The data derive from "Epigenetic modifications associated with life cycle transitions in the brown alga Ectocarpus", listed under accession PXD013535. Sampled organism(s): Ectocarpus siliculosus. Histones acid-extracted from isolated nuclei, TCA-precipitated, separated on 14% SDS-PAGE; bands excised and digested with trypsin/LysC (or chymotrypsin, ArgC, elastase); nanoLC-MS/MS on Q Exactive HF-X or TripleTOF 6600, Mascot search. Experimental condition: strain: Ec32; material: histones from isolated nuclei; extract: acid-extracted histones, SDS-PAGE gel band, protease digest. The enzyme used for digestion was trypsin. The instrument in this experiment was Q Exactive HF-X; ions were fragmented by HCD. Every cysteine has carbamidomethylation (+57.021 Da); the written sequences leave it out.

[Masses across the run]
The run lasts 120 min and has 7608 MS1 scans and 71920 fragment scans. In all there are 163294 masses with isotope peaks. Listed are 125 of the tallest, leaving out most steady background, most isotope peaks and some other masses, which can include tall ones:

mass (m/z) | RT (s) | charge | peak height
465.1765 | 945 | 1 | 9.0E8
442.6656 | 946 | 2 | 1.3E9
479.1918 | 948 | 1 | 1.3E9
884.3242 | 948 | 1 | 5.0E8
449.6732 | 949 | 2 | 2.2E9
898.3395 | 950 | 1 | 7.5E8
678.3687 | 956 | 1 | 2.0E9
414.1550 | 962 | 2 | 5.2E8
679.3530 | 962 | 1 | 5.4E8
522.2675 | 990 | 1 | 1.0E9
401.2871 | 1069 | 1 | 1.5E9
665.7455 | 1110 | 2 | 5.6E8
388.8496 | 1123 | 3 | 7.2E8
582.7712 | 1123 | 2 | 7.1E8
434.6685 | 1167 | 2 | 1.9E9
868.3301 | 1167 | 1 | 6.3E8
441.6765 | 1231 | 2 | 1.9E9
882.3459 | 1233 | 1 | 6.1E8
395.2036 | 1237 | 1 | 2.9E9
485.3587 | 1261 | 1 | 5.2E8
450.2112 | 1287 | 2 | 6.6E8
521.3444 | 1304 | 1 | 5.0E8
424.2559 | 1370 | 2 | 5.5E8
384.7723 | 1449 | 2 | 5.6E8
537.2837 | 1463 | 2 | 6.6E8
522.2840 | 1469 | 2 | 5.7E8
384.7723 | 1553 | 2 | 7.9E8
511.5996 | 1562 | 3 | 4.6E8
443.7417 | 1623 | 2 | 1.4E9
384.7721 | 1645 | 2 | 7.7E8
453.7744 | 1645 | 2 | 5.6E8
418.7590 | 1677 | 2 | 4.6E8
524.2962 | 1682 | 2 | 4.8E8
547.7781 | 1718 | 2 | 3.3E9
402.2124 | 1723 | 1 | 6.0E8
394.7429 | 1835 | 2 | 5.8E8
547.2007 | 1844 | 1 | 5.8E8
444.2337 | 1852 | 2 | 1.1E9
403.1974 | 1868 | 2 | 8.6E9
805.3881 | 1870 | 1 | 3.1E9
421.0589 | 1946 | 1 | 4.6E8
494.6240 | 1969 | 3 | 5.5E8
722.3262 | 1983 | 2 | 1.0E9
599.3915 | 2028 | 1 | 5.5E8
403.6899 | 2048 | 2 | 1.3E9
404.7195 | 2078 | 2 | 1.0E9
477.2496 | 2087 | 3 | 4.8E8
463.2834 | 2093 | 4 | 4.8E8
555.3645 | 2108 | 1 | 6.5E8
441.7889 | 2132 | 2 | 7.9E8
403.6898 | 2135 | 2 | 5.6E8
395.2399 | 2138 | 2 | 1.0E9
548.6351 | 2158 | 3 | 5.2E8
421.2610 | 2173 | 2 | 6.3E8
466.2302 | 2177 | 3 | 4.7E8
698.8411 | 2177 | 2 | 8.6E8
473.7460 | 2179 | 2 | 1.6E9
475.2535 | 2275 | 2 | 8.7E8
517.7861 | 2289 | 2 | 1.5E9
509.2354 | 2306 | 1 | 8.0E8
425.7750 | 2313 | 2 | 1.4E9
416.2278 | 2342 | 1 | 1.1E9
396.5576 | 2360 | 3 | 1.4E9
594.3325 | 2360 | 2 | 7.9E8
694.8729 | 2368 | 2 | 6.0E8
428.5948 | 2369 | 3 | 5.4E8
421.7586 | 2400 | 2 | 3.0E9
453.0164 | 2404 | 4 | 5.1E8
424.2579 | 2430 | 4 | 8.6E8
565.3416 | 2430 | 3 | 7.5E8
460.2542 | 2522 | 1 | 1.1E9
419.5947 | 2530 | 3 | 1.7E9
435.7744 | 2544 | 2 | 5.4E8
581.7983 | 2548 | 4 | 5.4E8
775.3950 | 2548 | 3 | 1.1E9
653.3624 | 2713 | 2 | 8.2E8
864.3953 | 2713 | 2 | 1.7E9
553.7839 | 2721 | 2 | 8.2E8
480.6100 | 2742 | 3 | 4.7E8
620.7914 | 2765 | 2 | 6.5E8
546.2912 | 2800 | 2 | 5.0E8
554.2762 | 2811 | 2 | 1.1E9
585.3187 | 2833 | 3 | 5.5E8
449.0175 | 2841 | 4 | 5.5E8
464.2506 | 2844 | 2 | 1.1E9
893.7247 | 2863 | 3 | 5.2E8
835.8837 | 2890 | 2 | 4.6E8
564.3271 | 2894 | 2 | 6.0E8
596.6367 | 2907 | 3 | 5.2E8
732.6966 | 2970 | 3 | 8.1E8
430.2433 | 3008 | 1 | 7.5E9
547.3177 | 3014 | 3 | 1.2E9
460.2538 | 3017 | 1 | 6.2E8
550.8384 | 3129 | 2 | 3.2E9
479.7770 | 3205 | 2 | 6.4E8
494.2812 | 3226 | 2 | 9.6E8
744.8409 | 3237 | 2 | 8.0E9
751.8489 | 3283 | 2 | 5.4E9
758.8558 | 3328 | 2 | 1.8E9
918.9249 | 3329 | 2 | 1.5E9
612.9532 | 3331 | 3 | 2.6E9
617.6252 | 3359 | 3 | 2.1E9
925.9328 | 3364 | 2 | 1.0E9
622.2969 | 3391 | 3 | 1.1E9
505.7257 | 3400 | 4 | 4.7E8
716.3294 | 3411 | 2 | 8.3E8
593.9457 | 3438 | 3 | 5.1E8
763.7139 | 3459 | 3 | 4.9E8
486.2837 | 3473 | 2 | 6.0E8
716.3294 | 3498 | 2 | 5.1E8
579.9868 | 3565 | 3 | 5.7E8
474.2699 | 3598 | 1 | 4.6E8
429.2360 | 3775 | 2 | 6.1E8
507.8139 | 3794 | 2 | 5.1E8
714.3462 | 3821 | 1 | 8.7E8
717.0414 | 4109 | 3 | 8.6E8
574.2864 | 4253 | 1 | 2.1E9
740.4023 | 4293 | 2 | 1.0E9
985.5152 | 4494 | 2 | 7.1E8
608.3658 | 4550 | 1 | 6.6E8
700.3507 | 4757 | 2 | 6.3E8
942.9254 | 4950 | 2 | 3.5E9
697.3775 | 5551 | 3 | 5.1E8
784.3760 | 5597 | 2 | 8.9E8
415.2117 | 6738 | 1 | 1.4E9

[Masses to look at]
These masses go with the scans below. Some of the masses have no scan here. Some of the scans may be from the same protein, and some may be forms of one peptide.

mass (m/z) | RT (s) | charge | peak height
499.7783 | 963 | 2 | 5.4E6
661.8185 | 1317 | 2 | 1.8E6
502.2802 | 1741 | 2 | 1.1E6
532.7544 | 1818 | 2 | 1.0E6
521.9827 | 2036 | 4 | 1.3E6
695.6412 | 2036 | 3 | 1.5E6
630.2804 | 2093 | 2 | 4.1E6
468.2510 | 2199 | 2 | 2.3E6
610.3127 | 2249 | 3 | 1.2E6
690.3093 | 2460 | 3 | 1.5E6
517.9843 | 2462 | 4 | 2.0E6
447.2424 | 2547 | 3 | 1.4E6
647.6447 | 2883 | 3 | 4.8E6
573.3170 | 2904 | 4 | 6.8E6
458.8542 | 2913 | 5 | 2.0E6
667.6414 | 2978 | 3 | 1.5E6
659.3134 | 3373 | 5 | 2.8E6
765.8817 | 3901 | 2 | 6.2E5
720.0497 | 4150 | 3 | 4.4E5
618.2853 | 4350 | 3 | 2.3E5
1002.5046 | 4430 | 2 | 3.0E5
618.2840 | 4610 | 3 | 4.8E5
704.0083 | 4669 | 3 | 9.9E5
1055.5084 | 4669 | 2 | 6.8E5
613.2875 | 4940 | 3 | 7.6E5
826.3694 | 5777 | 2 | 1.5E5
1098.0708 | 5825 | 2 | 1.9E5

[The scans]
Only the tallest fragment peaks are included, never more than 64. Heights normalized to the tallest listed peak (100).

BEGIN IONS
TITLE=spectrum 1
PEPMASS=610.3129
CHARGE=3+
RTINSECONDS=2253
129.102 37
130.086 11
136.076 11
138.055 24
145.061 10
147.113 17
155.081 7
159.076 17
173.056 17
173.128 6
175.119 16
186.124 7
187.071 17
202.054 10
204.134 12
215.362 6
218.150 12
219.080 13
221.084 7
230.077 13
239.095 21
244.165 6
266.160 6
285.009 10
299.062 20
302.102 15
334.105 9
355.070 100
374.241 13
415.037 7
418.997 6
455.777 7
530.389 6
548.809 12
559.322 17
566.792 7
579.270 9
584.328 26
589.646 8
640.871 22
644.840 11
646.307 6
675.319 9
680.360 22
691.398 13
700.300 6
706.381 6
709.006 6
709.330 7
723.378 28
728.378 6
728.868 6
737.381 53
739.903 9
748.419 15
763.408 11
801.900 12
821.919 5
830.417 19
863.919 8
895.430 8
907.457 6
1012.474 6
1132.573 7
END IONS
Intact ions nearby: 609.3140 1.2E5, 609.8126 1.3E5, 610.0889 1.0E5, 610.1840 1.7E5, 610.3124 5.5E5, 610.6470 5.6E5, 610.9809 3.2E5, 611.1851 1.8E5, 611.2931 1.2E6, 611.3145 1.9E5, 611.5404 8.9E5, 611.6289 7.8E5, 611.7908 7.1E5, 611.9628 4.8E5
Ions assigned: no assignments
Peptide: no confident match

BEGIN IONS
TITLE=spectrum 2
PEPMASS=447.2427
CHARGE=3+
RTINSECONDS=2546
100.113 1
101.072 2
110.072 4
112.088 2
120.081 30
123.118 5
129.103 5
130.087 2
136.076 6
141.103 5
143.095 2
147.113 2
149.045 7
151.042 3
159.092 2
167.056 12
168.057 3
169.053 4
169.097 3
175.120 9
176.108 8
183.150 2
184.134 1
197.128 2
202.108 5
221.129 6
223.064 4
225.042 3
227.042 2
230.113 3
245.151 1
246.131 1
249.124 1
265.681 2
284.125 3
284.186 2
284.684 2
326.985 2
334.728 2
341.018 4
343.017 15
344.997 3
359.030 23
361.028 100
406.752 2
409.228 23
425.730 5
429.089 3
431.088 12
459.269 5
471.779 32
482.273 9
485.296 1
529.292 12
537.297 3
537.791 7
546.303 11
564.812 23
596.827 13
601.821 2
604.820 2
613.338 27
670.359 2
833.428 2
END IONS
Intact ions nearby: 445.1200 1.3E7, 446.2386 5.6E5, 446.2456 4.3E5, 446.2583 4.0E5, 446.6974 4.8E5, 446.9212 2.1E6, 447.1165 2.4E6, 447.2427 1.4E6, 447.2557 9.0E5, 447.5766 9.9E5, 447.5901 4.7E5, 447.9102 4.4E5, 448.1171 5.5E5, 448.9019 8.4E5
Ions assigned: 175.120 -> y1; 425.730 -> y6^2; 482.273 -> y7^2; 546.303 -> y8^2; 596.827 -> y9^2; 249.124 -> b2; 670.359 -> y5-NH3; 833.428 -> y6-NH3; 537.297 -> y8-H2O^2; 537.791 -> y8-NH3^2; 221.129 -> a2; 101.072 -> Q immonium; 112.088 -> R-NH3 immonium; 120.081 -> F immonium; 136.076 -> Y immonium
Peptide: FTQLYENLRR (prob. 99%)
Source protein: VHS domain-containing protein (Esi_0131_0030, D8LEH3)

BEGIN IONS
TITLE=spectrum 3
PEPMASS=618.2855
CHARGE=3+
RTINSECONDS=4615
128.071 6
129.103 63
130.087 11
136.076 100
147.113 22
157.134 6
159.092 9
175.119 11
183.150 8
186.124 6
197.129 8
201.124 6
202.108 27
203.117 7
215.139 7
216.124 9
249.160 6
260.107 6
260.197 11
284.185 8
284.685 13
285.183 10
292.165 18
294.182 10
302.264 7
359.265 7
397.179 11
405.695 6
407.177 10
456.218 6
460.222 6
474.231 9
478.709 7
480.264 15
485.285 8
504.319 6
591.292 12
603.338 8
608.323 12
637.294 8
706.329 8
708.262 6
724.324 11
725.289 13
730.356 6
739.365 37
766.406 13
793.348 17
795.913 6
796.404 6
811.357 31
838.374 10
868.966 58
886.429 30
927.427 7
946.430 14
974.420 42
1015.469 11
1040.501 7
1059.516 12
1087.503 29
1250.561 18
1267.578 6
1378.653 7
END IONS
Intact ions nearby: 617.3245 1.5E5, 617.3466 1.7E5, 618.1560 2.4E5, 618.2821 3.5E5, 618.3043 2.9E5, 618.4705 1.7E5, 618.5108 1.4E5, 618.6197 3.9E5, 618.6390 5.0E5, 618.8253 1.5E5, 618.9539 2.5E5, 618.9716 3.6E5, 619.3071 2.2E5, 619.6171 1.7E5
Ions assigned: 147.113 -> y1; 294.182 -> y2; 480.264 -> y3; 608.323 -> y4; 739.365 -> y5; 886.429 -> y6; 1015.469 -> y7; 186.124 -> b2; 725.289 -> b6; 838.374 -> b7; 129.103 -> y1-H2O; 130.087 -> y1-NH3; 591.292 -> y4-NH3; 708.262 -> b6-NH3; 407.177 -> int. FMQ; 136.076 -> Y immonium; 159.092 -> W immonium
Peptide: GKYM[Oxidation]DNLEFMQWFK (prob. 99%)
Source protein: Microtubule-associated protein EB1 (Esi_0107_0056, D7FHD5)

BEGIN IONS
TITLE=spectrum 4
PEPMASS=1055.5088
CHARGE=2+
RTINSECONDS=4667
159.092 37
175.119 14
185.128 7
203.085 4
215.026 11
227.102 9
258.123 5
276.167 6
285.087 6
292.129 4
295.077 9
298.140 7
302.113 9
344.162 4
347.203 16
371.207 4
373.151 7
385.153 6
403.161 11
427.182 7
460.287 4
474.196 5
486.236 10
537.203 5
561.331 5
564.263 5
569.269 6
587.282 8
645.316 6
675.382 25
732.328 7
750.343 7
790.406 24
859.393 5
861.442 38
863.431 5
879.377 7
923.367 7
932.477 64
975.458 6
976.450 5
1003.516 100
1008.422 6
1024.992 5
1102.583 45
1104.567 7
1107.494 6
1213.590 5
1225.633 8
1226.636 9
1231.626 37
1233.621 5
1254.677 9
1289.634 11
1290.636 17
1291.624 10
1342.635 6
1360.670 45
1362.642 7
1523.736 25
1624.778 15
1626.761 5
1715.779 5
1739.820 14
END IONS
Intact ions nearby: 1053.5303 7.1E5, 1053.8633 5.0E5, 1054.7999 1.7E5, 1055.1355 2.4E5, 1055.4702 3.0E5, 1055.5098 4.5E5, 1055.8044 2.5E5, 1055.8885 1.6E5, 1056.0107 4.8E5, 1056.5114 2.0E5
Ions assigned: 175.119 -> y1; 276.167 -> y2; 347.203 -> y3; 460.287 -> y4; 561.331 -> y5; 675.382 -> y6; 790.406 -> y7; 861.442 -> y8; 932.477 -> y9; 1003.516 -> y10; 1102.583 -> y11; 1231.626 -> y12; 1360.670 -> y13; 1523.736 -> y14; 1624.778 -> y15; 1739.820 -> y16; 185.128 -> b2; 371.207 -> b3; 486.236 -> b4; 587.282 -> b5; 750.343 -> b6; 1008.422 -> b8; 1107.494 -> b9; 569.269 -> b5-H2O; 732.328 -> b6-H2O; 258.123 -> int. AW; 302.113 -> int. WD; 373.151 -> int. AWD; 385.153 -> int. WDT-H2O; 403.161 -> int. WDT; 474.196 -> int. AWDT; 159.092 -> W immonium
Peptide: LAWDTYEEVAAADNTIATR (prob. 99%)
Source protein: Uncharacterized protein (Esi_0123_0068, D7FIT2)

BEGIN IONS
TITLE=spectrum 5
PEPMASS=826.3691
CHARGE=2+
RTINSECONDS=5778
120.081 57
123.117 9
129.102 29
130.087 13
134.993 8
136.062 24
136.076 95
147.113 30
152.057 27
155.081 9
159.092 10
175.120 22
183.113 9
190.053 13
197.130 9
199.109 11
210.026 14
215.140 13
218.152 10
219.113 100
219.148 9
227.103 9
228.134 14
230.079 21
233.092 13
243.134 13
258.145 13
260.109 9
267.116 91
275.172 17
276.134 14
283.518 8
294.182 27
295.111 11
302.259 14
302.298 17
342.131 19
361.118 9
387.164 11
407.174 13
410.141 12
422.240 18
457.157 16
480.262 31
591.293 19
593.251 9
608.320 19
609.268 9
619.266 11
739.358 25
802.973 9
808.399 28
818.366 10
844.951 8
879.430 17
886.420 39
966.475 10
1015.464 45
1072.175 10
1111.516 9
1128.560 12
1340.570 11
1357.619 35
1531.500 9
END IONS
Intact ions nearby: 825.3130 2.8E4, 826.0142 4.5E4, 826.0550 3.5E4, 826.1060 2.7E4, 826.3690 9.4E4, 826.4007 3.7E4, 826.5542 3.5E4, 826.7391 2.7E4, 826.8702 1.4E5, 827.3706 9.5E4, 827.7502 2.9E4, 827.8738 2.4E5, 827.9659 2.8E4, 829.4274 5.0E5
Compared with scan 3, the neutral mass is about 201.11 Da lighter. The peaks in common include that scan's y1, y2, y3, y4, y5, y6 and y7.
Ions assigned: 147.113 -> y1; 294.182 -> y2; 480.262 -> y3; 608.320 -> y4; 739.358 -> y5; 886.420 -> y6; 1015.464 -> y7; 1128.560 -> y8; 1357.619 -> y10; 295.111 -> b2; 410.141 -> b3; 129.102 -> y1-H2O; 130.087 -> y1-NH3; 591.293 -> y4-NH3; 1111.516 -> y8-NH3; 619.266 -> b5-H2O; 267.116 -> a2; 215.140 -> int. LE-CO; 228.134 -> int. NL; 230.079 -> int. DN; 243.134 -> int. LE; 260.109 -> int. MQ; 361.118 -> int. MDN; 407.174 -> int. FMQ; 593.251 -> int. FMQW; 120.081 -> F immonium; 136.076 -> Y immonium; 159.092 -> W immonium
Peptide: YMDNLEFMQWFK (prob. 99%)
Source protein: Microtubule-associated protein EB1 (Esi_0107_0056, D7FHD5)

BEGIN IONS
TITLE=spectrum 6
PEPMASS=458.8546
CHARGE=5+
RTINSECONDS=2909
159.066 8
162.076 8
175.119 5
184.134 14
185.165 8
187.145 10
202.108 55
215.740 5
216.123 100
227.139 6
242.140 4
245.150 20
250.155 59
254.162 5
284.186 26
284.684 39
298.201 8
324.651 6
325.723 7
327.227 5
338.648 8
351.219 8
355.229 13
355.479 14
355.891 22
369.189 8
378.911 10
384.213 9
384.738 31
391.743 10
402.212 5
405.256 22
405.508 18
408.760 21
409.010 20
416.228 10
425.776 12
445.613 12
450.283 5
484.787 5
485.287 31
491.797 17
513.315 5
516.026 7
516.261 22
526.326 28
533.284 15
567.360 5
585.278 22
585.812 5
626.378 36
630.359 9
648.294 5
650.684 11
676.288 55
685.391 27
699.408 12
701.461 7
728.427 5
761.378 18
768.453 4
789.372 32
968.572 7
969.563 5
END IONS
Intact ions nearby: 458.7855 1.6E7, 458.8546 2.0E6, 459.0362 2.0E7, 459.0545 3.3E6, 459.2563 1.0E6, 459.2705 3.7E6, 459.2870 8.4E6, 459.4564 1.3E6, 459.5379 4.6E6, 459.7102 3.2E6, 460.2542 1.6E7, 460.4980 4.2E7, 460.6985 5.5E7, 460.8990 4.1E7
Ions assigned: 175.119 -> y1; 630.359 -> y5; 384.213 -> y6^2; 650.684 -> y16^3; 761.378 -> b7; 185.165 -> a2
Peptide: VLQSAFDRLHIDKHIDVQR (prob. 90%)
Source protein: Microtubule-associated protein EB1 (Esi_0107_0056, D7FHD5)

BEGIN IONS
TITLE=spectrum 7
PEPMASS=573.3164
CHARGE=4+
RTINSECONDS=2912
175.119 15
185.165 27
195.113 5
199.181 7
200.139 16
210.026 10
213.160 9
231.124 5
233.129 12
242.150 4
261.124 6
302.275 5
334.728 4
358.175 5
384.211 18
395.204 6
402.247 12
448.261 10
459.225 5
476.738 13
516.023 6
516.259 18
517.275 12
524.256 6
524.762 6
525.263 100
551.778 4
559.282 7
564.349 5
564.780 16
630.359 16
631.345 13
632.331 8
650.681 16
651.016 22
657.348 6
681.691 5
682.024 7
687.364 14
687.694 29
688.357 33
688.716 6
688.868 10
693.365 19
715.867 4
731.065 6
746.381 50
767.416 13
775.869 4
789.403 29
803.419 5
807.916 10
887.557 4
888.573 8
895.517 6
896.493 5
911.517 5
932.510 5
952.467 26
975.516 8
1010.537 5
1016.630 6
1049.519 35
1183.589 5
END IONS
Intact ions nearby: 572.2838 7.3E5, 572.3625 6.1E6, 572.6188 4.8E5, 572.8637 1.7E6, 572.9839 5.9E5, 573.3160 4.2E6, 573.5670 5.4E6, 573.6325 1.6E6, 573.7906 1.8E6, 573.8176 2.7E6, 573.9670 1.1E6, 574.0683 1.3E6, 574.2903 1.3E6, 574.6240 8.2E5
The same neutral mass as scan 6, in a different charge state and at about the same time. Recurring here: that scan's y1, y5, y6^2 and y16^3.
Ions assigned: 175.119 -> y1; 402.247 -> y3; 517.275 -> y4; 630.359 -> y5; 767.416 -> y6; 384.211 -> y6^2; 895.517 -> y7; 448.261 -> y7^2; 1010.537 -> y8; 896.493 -> y14^2; 975.516 -> y16^2; 650.681 -> y16^3; 693.365 -> y17^3; 731.065 -> y18^3; 213.160 -> b2; 185.165 -> a2; 651.016 -> y16^3 isotope
Peptide: VLQSAFDRLHIDKHIDVQR (prob. 99%)
Source protein: Microtubule-associated protein EB1 (Esi_0107_0056, D7FHD5)

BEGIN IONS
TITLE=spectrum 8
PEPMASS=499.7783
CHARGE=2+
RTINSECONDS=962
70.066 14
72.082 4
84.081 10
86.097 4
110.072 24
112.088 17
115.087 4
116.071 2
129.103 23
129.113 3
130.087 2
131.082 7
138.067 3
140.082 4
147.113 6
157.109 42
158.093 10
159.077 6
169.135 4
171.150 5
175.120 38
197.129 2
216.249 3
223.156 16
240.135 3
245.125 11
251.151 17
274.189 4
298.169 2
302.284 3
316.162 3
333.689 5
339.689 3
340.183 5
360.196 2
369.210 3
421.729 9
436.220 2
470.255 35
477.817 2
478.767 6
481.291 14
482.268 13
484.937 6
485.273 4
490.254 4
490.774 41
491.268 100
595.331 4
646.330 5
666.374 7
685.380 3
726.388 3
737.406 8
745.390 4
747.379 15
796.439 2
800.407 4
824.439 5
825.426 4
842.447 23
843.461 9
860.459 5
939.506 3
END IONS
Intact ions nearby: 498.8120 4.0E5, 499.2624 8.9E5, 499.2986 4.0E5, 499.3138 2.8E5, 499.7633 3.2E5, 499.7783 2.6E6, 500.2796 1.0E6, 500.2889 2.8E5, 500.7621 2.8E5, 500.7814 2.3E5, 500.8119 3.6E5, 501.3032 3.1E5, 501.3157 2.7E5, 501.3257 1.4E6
Ions assigned: 175.120 -> y1; 646.330 -> y7; 745.390 -> y8; 842.447 -> y9; 421.729 -> y9^2; 595.331 -> b6; 298.169 -> b6^2; 666.374 -> b7; 333.689 -> b7^2; 737.406 -> b8; 369.210 -> b8^2; 824.439 -> b9; 157.109 -> y1-H2O; 158.093 -> y1-NH3; 245.125 -> y2-NH3; 316.162 -> y3-NH3; 825.426 -> y9-NH3; 360.196 -> b8-H2O^2; 129.113 -> a1; 490.774 -> parent-H2O^2; 491.268 -> parent-NH3^2; 131.082 -> int. AS-CO; 159.077 -> int. AS; 169.135 -> int. PV-CO; 197.129 -> int. PV; 70.066 -> P immonium; 72.082 -> V immonium; 112.088 -> R-NH3 immonium
Peptide: RPVGGQAASR (prob. 99%)
Source protein: Microtubule-associated protein EB1 (Esi_0107_0056, D7FHD5)

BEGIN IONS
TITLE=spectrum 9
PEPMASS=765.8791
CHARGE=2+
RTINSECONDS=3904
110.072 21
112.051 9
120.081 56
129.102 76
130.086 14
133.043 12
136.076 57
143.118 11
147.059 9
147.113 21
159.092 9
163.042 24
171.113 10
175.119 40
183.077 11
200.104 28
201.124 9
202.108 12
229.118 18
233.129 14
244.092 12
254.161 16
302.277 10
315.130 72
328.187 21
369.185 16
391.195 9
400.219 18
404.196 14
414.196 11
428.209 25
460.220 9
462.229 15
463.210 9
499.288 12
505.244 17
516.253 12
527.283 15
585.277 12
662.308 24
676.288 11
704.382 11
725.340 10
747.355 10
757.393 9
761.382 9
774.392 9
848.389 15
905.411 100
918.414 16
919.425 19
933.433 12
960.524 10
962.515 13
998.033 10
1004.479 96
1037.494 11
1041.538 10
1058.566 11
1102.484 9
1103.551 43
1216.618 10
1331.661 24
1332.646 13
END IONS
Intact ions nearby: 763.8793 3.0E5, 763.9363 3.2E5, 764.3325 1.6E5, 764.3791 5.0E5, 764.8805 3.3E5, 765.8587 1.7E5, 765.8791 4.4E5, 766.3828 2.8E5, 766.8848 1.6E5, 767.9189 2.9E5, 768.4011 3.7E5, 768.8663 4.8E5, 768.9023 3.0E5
Ions assigned: 175.119 -> y1; 391.195 -> y3; 462.229 -> y4; 662.308 -> y6; 848.389 -> y7; 905.411 -> y8; 1004.479 -> y9; 1103.551 -> y10; 1216.618 -> y11; 1331.661 -> y12; 200.104 -> b2; 315.130 -> b3; 428.209 -> b4; 527.283 -> b5; 183.077 -> b2-NH3; 400.219 -> a4; 499.288 -> a5; 201.124 -> int. DL-CO; 229.118 -> int. DL; 244.092 -> int. QD; 328.187 -> int. DLV; 159.092 -> W immonium
Peptide: AQDLVVGWAEASER (prob. 99%)
Source protein: VHS domain-containing protein (Esi_0131_0030, D8LEH3)

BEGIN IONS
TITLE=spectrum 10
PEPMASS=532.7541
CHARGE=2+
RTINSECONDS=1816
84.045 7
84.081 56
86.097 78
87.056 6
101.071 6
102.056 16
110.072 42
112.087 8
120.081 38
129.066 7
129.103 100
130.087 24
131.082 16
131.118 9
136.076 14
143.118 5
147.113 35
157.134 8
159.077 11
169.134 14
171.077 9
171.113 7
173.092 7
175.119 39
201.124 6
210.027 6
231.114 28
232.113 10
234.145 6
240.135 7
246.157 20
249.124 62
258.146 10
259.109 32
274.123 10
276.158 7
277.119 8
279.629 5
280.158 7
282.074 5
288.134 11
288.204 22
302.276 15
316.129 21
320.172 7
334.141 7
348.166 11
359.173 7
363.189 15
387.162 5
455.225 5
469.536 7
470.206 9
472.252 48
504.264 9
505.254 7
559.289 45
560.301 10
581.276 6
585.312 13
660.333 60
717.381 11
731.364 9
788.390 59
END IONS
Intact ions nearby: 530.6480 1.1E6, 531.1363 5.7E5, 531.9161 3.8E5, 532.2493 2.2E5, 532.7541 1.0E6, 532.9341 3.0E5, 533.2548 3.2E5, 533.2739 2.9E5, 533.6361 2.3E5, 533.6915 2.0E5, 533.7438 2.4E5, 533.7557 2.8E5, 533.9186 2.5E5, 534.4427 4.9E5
Ions assigned: 175.119 -> y1; 246.157 -> y2; 472.252 -> y4; 559.289 -> y5; 660.333 -> y6; 731.364 -> y7; 788.390 -> y8; 277.119 -> b2; 334.141 -> b3; 455.225 -> y4-NH3; 259.109 -> b2-H2O; 316.129 -> b3-H2O; 102.056 -> a1; 249.124 -> a2; 84.045 -> E-H2O immonium; 112.087 -> R-NH3 immonium; 120.081 -> F immonium
Peptide: EFGATSPEAR (prob. 99%)
Source protein: Uncharacterized protein (Esi_0123_0068, D7FIT2)

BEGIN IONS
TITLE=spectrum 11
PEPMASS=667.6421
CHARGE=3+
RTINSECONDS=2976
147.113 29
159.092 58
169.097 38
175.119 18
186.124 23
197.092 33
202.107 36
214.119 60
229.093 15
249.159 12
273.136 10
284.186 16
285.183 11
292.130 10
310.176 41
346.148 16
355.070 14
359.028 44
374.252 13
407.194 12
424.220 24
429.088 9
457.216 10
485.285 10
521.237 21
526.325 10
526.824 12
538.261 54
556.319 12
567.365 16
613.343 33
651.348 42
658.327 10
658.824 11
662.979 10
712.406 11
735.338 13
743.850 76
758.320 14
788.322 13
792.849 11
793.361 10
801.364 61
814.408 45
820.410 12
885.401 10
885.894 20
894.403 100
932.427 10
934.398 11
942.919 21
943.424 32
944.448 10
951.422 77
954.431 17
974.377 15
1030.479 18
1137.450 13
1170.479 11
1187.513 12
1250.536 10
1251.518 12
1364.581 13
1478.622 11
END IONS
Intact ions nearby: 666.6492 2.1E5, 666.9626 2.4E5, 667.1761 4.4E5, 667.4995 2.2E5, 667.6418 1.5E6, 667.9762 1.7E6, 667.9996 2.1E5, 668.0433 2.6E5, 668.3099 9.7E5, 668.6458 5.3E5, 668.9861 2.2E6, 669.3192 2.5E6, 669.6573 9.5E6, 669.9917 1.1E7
Ions assigned: 147.113 -> y1; 310.176 -> y2; 424.220 -> y3; 538.261 -> y4; 651.348 -> y5; 814.408 -> y6; 1030.479 -> y8; 743.850 -> y12^2; 801.364 -> y13^2; 894.403 -> y14^2; 951.422 -> y15^2; 214.119 -> b2; 1187.513 -> b10; 407.194 -> y3-NH3; 521.237 -> y4-NH3; 735.338 -> y12-NH3^2; 792.849 -> y13-NH3^2; 885.401 -> y14-H2O^2; 885.894 -> y14-NH3^2; 942.919 -> y15-NH3^2; 197.092 -> b2-NH3; 1170.479 -> b10-NH3; 186.124 -> a2; 229.093 -> int. NN; 457.216 -> int. DARN; 159.092 -> W immonium; 943.424 -> y15-NH3^2 isotope
Peptide: VNWDARNDSEYINNYK (prob. 99%)
Source protein: Microtubule-associated protein EB1 (Esi_0107_0056, D7FHD5)

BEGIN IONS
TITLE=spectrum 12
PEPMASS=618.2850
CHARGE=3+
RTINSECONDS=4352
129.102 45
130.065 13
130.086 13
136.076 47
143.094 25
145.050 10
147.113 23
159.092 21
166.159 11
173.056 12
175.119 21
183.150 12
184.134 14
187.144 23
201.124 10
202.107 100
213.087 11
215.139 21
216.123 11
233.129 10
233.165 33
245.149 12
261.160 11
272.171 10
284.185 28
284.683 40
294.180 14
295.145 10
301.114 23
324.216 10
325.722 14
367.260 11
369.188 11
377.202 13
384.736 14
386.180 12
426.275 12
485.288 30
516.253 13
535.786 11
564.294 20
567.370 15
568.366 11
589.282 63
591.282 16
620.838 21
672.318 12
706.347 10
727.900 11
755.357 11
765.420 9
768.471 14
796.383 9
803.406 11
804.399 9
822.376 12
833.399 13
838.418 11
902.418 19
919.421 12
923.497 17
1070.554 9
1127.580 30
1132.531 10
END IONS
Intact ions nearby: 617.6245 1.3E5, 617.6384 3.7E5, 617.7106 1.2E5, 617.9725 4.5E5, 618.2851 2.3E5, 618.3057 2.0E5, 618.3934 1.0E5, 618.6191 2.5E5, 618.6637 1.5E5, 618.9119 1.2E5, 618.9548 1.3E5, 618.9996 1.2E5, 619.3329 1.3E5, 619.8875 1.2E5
Ions assigned: 147.113 -> y1; 294.180 -> y2; 755.357 -> y5; 902.418 -> y6; 822.376 -> b7; 129.102 -> y1-H2O; 130.086 -> y1-NH3; 591.282 -> y4-NH3; 838.418 -> y6-CH4SO; 136.076 -> Y immonium; 159.092 -> W immonium
Peptide: GKYMDNLEFM[Oxidation]QWFK (prob. 90%)
Source protein: Microtubule-associated protein EB1 (Esi_0107_0056, D7FHD5)
Likely also present: GDQVTLIGFGTFSVKER/3 at m/z 618.66, with 173.056 -> b2; 175.119 -> y1; 301.114 -> b3; 765.420 -> y6; 1070.554 -> y9; 1127.580 -> y10

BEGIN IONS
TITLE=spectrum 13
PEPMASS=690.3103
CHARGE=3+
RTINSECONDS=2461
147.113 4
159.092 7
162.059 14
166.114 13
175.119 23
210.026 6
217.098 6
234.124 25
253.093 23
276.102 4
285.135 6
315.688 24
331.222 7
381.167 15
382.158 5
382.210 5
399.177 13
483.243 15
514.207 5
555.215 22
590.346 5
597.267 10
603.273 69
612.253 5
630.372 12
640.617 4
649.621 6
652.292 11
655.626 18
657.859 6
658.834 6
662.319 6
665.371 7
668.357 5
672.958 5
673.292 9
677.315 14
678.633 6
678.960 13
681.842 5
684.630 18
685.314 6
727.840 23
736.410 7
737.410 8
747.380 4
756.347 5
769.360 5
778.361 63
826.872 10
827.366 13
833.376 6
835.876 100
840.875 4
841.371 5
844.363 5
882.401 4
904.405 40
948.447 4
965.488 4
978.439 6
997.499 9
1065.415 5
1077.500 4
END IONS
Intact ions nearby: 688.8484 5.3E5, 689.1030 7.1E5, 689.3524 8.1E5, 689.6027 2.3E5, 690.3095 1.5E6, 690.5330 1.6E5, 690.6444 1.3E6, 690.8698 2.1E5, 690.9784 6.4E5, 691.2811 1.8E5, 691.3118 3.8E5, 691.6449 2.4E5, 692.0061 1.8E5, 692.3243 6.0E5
Ions assigned: 175.119 -> y1; 331.222 -> y2; 166.114 -> y2^2; 630.372 -> y5; 315.688 -> y5^2; 965.488 -> y8; 483.243 -> y8^2; 677.315 -> y12^2; 727.840 -> y13^2; 778.361 -> y14^2; 835.876 -> y15^2; 904.405 -> y16^2; 603.273 -> y16^3; 652.292 -> y17^3; 399.177 -> b3; 514.207 -> b4; 844.363 -> b8; 948.447 -> y8-NH3; 1077.500 -> y9-NH3; 769.360 -> y14-H2O^2; 826.872 -> y15-H2O^2; 827.366 -> y15-NH3^2; 381.167 -> b3-H2O; 382.158 -> b3-NH3; 234.124 -> a2; 684.630 -> parent-NH3^3; 253.093 -> int. HD; 285.135 -> int. FH
Peptide: NFHDTTGAMEGYDAVERR (prob. 99%)
Source protein: Microtubule-associated protein EB1 (Esi_0107_0056, D7FHD5)

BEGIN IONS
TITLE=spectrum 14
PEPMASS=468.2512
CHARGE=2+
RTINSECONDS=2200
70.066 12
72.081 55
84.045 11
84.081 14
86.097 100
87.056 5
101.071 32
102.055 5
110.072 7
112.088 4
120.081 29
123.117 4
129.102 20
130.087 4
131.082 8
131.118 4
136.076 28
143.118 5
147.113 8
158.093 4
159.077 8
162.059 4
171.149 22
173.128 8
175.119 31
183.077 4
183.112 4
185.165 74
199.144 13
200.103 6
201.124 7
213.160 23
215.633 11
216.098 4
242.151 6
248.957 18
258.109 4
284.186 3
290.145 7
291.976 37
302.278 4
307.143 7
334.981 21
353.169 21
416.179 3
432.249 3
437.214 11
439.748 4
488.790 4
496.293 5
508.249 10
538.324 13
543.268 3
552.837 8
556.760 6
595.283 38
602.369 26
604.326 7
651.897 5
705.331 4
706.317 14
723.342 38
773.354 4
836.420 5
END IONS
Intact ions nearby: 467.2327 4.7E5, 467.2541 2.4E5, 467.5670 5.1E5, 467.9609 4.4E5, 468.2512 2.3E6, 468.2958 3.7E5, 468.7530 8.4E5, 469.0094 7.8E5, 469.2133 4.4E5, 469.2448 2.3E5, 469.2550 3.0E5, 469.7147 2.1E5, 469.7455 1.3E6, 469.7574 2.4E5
Ions assigned: 175.119 -> y1; 290.145 -> y2; 437.214 -> y3; 508.249 -> y4; 595.283 -> y5; 723.342 -> y6; 836.420 -> y7; 213.160 -> b2; 158.093 -> y1-NH3; 705.331 -> y6-H2O; 706.317 -> y6-NH3; 353.169 -> y6-H2O^2; 185.165 -> a2; 131.082 -> int. SA-CO; 159.077 -> int. SA; 216.098 -> int. QS; 242.151 -> int. LQ; 72.081 -> V immonium; 84.045 -> Q-NH3 immonium; 86.097 -> L/I immonium; 101.071 -> Q immonium; 112.088 -> R-NH3 immonium; 120.081 -> F immonium
Peptide: VLQSAFDR (prob. 99%)
Source protein: Microtubule-associated protein EB1 (Esi_0107_0056, D7FHD5)

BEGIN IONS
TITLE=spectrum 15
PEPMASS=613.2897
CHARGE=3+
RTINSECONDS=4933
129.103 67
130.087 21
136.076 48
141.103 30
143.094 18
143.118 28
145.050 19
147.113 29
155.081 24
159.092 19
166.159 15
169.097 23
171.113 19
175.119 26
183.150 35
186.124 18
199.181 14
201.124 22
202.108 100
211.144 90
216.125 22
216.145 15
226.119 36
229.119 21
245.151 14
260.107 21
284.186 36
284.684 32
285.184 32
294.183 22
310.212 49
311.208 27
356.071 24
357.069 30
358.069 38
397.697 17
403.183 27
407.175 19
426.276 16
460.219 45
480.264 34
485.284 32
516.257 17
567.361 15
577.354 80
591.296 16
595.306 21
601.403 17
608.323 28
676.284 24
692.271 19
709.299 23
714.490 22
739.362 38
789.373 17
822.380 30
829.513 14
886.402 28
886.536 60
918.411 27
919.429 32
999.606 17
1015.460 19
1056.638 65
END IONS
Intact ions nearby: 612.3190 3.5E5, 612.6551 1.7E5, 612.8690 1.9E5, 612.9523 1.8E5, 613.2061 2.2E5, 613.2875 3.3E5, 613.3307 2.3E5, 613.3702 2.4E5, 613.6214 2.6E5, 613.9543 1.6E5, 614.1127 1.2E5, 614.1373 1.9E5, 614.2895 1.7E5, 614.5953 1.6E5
Ions assigned: 147.113 -> y1; 294.183 -> y2; 480.264 -> y3; 608.323 -> y4; 739.362 -> y5; 1015.460 -> y7; 186.124 -> b2; 709.299 -> b6; 822.380 -> b7; 129.103 -> y1-H2O; 130.087 -> y1-NH3; 591.296 -> y4-NH3; 169.097 -> b2-NH3; 692.271 -> b6-NH3; 403.183 -> b7-NH3^2; 407.175 -> int. FMQ; 136.076 -> Y immonium; 159.092 -> W immonium
Peptide: GKYMDNLEFMQWFK at M+1 (prob. 99%)
Source protein: Microtubule-associated protein EB1 (Esi_0107_0056, D7FHD5)

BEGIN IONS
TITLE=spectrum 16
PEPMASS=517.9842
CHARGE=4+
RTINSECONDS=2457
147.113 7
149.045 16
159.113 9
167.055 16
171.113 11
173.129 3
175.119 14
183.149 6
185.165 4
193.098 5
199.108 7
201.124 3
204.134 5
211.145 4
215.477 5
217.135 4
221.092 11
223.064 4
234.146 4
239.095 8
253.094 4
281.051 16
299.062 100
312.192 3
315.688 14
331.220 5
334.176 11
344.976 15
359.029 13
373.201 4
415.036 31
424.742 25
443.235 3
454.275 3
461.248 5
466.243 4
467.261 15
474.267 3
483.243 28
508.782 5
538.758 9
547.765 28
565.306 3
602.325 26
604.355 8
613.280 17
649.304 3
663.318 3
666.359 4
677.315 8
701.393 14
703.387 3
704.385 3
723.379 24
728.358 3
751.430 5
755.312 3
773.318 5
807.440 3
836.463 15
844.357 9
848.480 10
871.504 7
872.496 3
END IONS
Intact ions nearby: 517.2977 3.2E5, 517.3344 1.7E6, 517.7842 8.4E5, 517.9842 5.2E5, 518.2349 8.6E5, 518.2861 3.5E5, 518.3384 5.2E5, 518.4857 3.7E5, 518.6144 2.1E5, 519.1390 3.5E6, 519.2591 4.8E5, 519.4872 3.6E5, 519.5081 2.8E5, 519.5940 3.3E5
Same neutral mass as scan 13, in a different charge state and at about the same time. Shared peaks include that scan's b8, y1, y2, y5^2, y8^2 and y12^2.
Ions assigned: 175.119 -> y1; 331.220 -> y2; 315.688 -> y5^2; 373.201 -> y6^2; 483.243 -> y8^2; 547.765 -> y9^2; 613.280 -> y10^2; 677.315 -> y12^2; 773.318 -> b7; 844.357 -> b8; 443.235 -> y3-NH3; 538.758 -> y9-H2O^2; 755.312 -> b7-H2O
Peptide: NFHDTTGAMEGYDAVERR (prob. 99%)
Source protein: Microtubule-associated protein EB1 (Esi_0107_0056, D7FHD5)

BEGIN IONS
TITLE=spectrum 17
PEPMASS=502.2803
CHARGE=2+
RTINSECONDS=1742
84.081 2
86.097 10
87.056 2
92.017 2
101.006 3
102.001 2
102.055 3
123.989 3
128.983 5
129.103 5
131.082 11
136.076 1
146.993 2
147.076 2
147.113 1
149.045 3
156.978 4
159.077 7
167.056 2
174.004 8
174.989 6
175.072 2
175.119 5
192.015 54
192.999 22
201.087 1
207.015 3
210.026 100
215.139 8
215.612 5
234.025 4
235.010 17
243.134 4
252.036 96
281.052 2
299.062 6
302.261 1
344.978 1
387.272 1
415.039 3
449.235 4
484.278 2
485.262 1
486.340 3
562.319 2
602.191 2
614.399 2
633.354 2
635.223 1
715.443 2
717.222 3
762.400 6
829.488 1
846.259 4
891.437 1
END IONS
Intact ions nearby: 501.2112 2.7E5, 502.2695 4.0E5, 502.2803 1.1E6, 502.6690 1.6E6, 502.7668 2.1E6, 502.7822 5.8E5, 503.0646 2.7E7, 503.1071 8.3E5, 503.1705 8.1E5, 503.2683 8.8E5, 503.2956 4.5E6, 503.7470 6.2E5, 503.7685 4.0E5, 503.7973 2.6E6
Ions assigned: 175.119 -> y1; 387.272 -> y3; 486.340 -> y4; 614.399 -> y5; 715.443 -> y6; 829.488 -> y7; 175.072 -> b2; 147.076 -> a2; 86.097 -> L/I immonium; 87.056 -> N immonium
Peptide: SSNTQVVLR (prob. 90%)
Source protein: VHS domain-containing protein (Esi_0131_0030, D8LEH3)

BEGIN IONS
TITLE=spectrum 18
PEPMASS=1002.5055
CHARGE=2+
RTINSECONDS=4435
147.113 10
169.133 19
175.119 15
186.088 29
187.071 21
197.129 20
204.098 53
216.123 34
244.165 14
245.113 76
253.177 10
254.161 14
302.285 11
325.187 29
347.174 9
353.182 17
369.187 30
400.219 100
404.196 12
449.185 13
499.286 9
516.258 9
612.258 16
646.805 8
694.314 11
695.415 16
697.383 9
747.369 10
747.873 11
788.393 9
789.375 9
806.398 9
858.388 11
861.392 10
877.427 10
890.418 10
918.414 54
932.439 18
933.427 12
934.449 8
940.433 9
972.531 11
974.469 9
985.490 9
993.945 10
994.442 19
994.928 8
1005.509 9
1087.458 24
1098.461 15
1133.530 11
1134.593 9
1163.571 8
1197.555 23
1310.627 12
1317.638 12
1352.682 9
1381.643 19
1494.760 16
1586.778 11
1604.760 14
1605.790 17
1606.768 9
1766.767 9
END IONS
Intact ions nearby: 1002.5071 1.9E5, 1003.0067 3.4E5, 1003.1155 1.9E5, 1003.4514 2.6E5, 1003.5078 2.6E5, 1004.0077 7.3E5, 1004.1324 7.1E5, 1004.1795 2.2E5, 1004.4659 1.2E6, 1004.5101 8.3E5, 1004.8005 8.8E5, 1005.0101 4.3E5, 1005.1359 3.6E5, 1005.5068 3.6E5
Ions assigned: 204.098 -> y2; 400.219 -> y4; 499.286 -> y5; 353.182 -> b4; 806.398 -> b9; 877.427 -> b10; 934.449 -> b11; 1005.509 -> b12; 1163.571 -> b14; 1604.760 -> b19; 186.088 -> y2-H2O; 187.071 -> y2-NH3; 788.393 -> b9-H2O; 1586.778 -> b19-H2O; 325.187 -> a4
Peptide: GPPTPDLGAAGASAEAAAVPVQG (prob. 90%)
Source protein: Proteasome subunit beta (Esi_0014_0173, D8LF06)

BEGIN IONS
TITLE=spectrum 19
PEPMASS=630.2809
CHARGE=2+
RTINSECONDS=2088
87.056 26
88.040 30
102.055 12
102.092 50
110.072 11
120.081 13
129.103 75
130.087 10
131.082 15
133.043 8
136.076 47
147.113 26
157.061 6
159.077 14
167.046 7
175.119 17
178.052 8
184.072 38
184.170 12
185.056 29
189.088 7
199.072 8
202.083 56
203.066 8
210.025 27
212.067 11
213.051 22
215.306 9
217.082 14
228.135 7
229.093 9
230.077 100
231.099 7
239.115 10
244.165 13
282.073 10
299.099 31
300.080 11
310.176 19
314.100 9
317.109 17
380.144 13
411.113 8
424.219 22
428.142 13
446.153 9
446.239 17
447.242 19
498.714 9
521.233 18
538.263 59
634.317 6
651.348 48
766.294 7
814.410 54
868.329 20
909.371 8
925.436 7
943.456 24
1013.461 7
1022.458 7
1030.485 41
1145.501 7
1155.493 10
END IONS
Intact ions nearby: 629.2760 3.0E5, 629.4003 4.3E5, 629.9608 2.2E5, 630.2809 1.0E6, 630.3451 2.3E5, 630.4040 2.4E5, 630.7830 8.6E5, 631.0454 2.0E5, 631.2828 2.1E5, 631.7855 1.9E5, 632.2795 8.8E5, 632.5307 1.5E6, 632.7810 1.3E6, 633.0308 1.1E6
Relative to scan 11, the neutral mass is about 741.36 Da lighter. Recurring here: scan 11's y1, y2, y3, y4, y5, y6 and y8. Moved by the same mass: that scan's b10 to 446.153 (b4 here).
Ions assigned: 147.113 -> y1; 310.176 -> y2; 424.219 -> y3; 538.263 -> y4; 651.348 -> y5; 814.410 -> y6; 943.456 -> y7; 1030.485 -> y8; 230.077 -> b2; 317.109 -> b3; 446.153 -> b4; 129.103 -> y1-H2O; 130.087 -> y1-NH3; 521.233 -> y4-NH3; 634.317 -> y5-NH3; 925.436 -> y7-H2O; 1013.461 -> y8-NH3; 212.067 -> b2-H2O; 213.051 -> b2-NH3; 299.099 -> b3-H2O; 300.080 -> b3-NH3; 428.142 -> b4-H2O; 87.056 -> a1; 202.083 -> a2; 185.056 -> int. DS-H2O; 189.088 -> int. SE-CO; 199.072 -> int. SE-H2O; 203.066 -> int. DS; 217.082 -> int. SE; 228.135 -> int. IN; 229.093 -> int. NN; 380.144 -> int. SEY; 88.040 -> D immonium; 102.055 -> E immonium; 136.076 -> Y immonium
Peptide: NDSEYINNYK (prob. 99%)
Source protein: Microtubule-associated protein EB1 (Esi_0107_0056, D7FHD5)

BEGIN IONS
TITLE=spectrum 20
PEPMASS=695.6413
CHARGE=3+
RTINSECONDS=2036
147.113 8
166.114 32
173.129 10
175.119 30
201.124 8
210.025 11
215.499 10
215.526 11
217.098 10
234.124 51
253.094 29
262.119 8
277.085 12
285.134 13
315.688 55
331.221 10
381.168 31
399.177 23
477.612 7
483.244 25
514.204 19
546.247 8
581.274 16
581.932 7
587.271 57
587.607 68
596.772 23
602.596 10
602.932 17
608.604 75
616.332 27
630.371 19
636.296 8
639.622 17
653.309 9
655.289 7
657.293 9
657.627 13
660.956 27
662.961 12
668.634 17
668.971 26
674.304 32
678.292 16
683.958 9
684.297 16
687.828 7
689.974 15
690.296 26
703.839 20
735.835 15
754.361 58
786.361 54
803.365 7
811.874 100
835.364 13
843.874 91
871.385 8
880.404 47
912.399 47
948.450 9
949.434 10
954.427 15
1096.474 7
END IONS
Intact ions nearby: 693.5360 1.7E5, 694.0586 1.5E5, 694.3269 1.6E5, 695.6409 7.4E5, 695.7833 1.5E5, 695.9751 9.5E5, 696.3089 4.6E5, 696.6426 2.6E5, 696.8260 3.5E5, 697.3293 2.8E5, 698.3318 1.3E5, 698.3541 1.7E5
Against scan 13, this peptide measures about 15.99 Da heavier. Shared peaks include scan 13's b3, b4, y1, y2, y2^2, y5, y5^2 and y8^2. Shifted by that mass, divided by the ion's charge: that scan's y13^2 to 735.835, y14^2 to 786.361, y15^2 to 843.874, y16^2 to 912.399, y16^3 to 608.604.
Ions assigned: 175.119 -> y1; 331.221 -> y2; 166.114 -> y2^2; 630.371 -> y5; 315.688 -> y5^2; 483.244 -> y8^2; 735.835 -> y13^2; 786.361 -> y14^2; 843.874 -> y15^2; 912.399 -> y16^2; 608.604 -> y16^3; 657.627 -> y17^3; 262.119 -> b2; 399.177 -> b3; 514.204 -> b4; 948.450 -> y8-NH3; 703.839 -> y13-CH4SO^2; 754.361 -> y14-CH4SO^2; 811.874 -> y15-CH4SO^2; 835.364 -> y15-NH3^2; 880.404 -> y16-CH4SO^2; 381.168 -> b3-H2O; 234.124 -> a2
Peptide: NFHDTTGAM[Oxidation]EGYDAVERR (prob. 90%)
Source protein: Microtubule-associated protein EB1 (Esi_0107_0056, D7FHD5)

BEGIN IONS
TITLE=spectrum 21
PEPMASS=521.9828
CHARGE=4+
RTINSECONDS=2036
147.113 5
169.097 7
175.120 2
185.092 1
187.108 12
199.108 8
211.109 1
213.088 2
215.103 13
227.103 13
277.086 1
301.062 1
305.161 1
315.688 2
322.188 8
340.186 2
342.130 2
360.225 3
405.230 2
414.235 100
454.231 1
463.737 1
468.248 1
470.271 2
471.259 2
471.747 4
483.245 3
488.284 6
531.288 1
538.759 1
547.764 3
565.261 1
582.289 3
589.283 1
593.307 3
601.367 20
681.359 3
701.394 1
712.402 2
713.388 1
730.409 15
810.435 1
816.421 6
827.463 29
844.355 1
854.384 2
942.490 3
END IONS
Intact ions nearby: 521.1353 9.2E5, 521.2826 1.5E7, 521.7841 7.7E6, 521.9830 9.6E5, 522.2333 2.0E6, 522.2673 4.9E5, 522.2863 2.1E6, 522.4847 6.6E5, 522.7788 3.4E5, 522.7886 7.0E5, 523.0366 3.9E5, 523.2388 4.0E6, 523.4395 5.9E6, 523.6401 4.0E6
Same neutral mass as scan 20, at another charge and at about the same time. The peaks in common include that scan's y1, y5^2 and y8^2.
Ions assigned: 175.120 -> y1; 315.688 -> y5^2; 483.245 -> y8^2; 547.764 -> y9^2; 844.355 -> b8; 538.759 -> y9-H2O^2
Peptide: NFHDTTGAM[Oxidation]EGYDAVERR (prob. 90%)
Source protein: Microtubule-associated protein EB1 (Esi_0107_0056, D7FHD5)

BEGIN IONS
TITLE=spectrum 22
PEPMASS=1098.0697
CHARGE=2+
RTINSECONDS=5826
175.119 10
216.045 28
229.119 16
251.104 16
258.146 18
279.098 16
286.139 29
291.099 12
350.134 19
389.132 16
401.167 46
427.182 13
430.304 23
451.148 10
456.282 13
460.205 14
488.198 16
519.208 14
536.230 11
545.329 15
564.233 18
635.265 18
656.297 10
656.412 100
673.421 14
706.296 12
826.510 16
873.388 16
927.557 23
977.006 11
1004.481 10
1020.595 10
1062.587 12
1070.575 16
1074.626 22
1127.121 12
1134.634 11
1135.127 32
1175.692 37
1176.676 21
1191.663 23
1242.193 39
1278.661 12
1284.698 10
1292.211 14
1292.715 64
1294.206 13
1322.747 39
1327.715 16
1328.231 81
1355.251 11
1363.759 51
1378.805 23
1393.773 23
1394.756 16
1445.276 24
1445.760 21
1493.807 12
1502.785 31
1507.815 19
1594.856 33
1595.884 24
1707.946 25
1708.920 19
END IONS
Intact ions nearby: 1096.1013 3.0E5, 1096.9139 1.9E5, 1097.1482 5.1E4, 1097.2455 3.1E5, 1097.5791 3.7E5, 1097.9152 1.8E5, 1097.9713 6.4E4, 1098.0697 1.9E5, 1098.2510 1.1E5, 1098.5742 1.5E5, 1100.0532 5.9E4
Ions assigned: 175.119 -> y1; 656.412 -> y6; 826.510 -> y8; 927.557 -> y9; 1074.626 -> y10; 1175.692 -> y11; 1322.747 -> y12; 1393.773 -> y13; 1507.815 -> y14; 1594.856 -> y15; 1707.946 -> y16; 389.132 -> b4; 488.198 -> b5; 873.388 -> b9; 460.205 -> a5
Peptide: SGDEVLSNAFTFTAVPSAILR (prob. 99%)
Source protein: Aminotransferase (Esi_0172_0022, D7FMY1)
Likely also present: DGIDYAATTIQSNYERIPFLFTVKDLVAK/3 at m/z 1096.91, with 286.139 -> b3; 401.167 -> b4; 430.304 -> y4; 545.329 -> y5; 564.233 -> b5; 635.265 -> b6; 673.421 -> y6

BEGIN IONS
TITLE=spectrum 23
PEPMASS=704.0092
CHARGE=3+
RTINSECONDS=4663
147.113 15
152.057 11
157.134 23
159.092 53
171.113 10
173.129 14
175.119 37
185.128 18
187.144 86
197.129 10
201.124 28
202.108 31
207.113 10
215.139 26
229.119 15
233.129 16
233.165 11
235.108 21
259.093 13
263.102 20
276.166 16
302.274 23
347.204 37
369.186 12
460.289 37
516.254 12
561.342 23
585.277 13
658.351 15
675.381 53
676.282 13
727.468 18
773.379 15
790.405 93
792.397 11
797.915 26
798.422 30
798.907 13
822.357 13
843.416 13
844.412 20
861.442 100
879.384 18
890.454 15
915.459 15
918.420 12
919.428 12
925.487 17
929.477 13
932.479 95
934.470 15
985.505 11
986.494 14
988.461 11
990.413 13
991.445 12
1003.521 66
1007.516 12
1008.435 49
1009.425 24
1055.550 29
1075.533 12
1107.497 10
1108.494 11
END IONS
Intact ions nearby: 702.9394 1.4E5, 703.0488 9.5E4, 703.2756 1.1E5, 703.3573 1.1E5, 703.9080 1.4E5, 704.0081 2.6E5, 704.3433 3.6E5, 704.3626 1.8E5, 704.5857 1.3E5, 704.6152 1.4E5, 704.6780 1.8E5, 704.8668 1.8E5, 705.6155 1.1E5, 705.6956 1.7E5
The same neutral mass as scan 4, at another charge and at about the same time. Shared peaks include that scan's y3, y4, y5, y6, y7, y8, y9 and y10.
Ions assigned: 175.119 -> y1; 276.166 -> y2; 347.204 -> y3; 460.289 -> y4; 561.342 -> y5; 675.381 -> y6; 790.405 -> y7; 861.442 -> y8; 932.479 -> y9; 1003.521 -> y10; 185.128 -> b2; 879.384 -> b7; 1008.435 -> b8; 1107.497 -> b9; 658.351 -> y6-NH3; 773.379 -> y7-NH3; 844.412 -> y8-NH3; 915.459 -> y9-NH3; 985.505 -> y10-H2O; 986.494 -> y10-NH3; 990.413 -> b8-H2O; 157.134 -> a2; 171.113 -> int. VA; 187.144 -> int. TI-CO; 197.129 -> int. TI-H2O; 201.124 -> int. EV-CO; 215.139 -> int. TI; 229.119 -> int. EV; 259.093 -> int. EE; 159.092 -> W immonium; 1108.494 -> b9 isotope
Peptide: LAWDTYEEVAAADNTIATR (prob. 99%)
Source protein: Uncharacterized protein (Esi_0123_0068, D7FIT2)

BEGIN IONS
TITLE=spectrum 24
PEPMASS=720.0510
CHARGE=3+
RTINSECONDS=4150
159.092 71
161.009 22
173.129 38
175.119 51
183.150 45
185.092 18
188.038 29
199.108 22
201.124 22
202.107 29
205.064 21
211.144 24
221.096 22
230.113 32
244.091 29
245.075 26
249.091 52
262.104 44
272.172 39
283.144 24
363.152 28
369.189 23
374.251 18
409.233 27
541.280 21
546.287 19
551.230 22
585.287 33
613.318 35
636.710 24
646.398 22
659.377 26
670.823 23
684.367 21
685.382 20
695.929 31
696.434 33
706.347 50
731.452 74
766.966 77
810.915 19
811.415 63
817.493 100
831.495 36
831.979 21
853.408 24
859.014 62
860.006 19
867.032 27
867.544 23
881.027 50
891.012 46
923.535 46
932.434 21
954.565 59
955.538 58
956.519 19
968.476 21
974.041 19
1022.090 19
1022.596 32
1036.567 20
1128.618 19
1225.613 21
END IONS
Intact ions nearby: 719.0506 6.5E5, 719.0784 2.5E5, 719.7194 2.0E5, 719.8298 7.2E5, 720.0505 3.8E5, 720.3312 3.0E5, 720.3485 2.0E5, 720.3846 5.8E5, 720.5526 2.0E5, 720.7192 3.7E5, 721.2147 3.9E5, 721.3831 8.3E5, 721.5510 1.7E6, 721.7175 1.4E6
Ions assigned: 175.119 -> y1; 1022.596 -> y9; 646.398 -> y11^2; 695.929 -> y12^2; 731.452 -> y13^2; 766.966 -> y14^2; 817.493 -> y15^2; 891.012 -> y16^2; 955.538 -> y17^2; 249.091 -> b2; 859.014 -> y16-CH4SO^2; 923.535 -> y17-CH4SO^2; 185.092 -> b2-CH4SO; 221.096 -> a2; 696.434 -> y12^2 isotope
Peptide: M[Oxidation]TEM[Oxidation]TAAVIRPLLANLPER (prob. 98%)
Source protein: Aminotransferase (Esi_0172_0022, D7FMY1)
Likely also present: RDTLLLELKRTPPAGVFYQGWSATPIANGSLGHDIHHPR/6 at m/z 721.05, with 272.172 -> y2; 409.233 -> y3; 546.287 -> y4; 659.377 -> y5; 954.565 -> b8

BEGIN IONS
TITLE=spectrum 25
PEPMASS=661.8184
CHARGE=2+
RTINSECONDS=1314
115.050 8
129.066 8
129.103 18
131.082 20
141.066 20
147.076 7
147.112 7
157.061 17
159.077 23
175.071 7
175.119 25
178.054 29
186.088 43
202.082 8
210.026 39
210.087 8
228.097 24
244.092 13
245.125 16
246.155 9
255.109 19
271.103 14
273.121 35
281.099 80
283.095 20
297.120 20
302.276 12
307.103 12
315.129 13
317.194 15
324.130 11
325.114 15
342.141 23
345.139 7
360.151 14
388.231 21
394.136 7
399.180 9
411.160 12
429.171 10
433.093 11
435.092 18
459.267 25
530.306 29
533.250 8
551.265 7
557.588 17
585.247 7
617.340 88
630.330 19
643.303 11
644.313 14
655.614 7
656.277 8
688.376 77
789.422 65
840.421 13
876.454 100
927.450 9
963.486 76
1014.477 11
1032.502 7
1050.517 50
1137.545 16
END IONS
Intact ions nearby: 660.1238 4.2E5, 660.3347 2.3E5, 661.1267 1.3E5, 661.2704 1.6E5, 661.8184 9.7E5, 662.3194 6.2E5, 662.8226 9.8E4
Ions assigned: 175.119 -> y1; 246.155 -> y2; 317.194 -> y3; 388.231 -> y4; 459.267 -> y5; 530.306 -> y6; 617.340 -> y7; 688.376 -> y8; 789.422 -> y9; 876.454 -> y10; 963.486 -> y11; 1050.517 -> y12; 1137.545 -> y13; 115.050 -> b2; 186.088 -> b3; 273.121 -> b4; 360.151 -> b5; 1032.502 -> y12-H2O; 255.109 -> b4-H2O; 342.141 -> b5-H2O; 429.171 -> b6-H2O; 245.125 -> a4; 129.066 -> int. GA; 131.082 -> int. AS-CO; 141.066 -> int. AS-H2O; 147.076 -> int. SS-CO; 157.061 -> int. SS-H2O; 159.077 -> int. AS; 175.071 -> int. SS
Peptide: GGASSSSTASAAAAAR (prob. 99%)
Source protein: Microtubule-associated protein EB1 (Esi_0107_0056, D7FHD5)

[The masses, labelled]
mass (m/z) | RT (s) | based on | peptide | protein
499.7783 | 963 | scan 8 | RPVGGQAASR | Microtubule-associated protein EB1 (D7FHD5)
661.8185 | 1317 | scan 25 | GGASSSSTASAAAAAR | Microtubule-associated protein EB1 (D7FHD5)
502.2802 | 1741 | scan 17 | SSNTQVVLR | VHS domain-containing protein (D8LEH3)
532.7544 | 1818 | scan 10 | EFGATSPEAR | Uncharacterized protein (D7FIT2)
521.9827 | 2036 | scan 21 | NFHDTTGAM[Oxidation]EGYDAVERR | Microtubule-associated protein EB1 (D7FHD5)
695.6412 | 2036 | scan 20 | NFHDTTGAM[Oxidation]EGYDAVERR | Microtubule-associated protein EB1 (D7FHD5)
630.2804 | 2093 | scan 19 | NDSEYINNYK | Microtubule-associated protein EB1 (D7FHD5)
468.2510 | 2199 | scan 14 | VLQSAFDR | Microtubule-associated protein EB1 (D7FHD5)
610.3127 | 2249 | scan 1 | unlabelled | -
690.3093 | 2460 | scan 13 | NFHDTTGAMEGYDAVERR | Microtubule-associated protein EB1 (D7FHD5)
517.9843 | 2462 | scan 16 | NFHDTTGAMEGYDAVERR | Microtubule-associated protein EB1 (D7FHD5)
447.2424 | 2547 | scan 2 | FTQLYENLRR | VHS domain-containing protein (D8LEH3)
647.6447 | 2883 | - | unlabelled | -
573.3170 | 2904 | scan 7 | VLQSAFDRLHIDKHIDVQR | Microtubule-associated protein EB1 (D7FHD5)
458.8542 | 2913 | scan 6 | VLQSAFDRLHIDKHIDVQR | Microtubule-associated protein EB1 (D7FHD5)
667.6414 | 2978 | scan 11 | VNWDARNDSEYINNYK | Microtubule-associated protein EB1 (D7FHD5)
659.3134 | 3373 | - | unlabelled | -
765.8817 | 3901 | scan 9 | AQDLVVGWAEASER | VHS domain-containing protein (D8LEH3)
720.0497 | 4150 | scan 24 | M[Oxidation]TEM[Oxidation]TAAVIRPLLANLPER | Aminotransferase (D7FMY1)
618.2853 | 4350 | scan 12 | GKYMDNLEFM[Oxidation]QWFK | Microtubule-associated protein EB1 (D7FHD5)
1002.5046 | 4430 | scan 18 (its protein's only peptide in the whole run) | GPPTPDLGAAGASAEAAAVPVQG | Proteasome subunit beta (D8LF06) (rests on one peptide)
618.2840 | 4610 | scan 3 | GKYM[Oxidation]DNLEFMQWFK | Microtubule-associated protein EB1 (D7FHD5)
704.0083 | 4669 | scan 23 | LAWDTYEEVAAADNTIATR | Uncharacterized protein (D7FIT2)
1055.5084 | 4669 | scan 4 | LAWDTYEEVAAADNTIATR | Uncharacterized protein (D7FIT2)
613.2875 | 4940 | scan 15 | GKYMDNLEFMQWFK at M+1 | Microtubule-associated protein EB1 (D7FHD5)
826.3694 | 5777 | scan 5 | YMDNLEFMQWFK | Microtubule-associated protein EB1 (D7FHD5)
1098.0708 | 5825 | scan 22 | SGDEVLSNAFTFTAVPSAILR | Aminotransferase (D7FMY1)

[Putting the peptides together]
- Scans 2, 9 and 17: 3 peptides of VHS domain-containing protein (Esi_0131_0030, D8LEH3). These scans cover residues 69-77, 128-141 and 149-158 of its 465 residues.
- Scans 3, 5, 6, 7, 8, 11, 12, 13, 14, 15, 16, 19, 20, 21 and 25: 9 peptides of Microtubule-associated protein EB1 (Esi_0107_0056, D7FHD5). These scans cover residues 60-94, 98-129, 145-154 and 165-180 of its 317 residues.
- Scans 4, 10 and 23: 2 peptides of Uncharacterized protein (Esi_0123_0068, D7FIT2). These scans cover residues 62-90 of its 156 residues.
- Scans 22 and 24: 2 peptides of Aminotransferase (Esi_0172_0022, D7FMY1). These scans cover residues 123-143 and 292-310 of its 445 residues.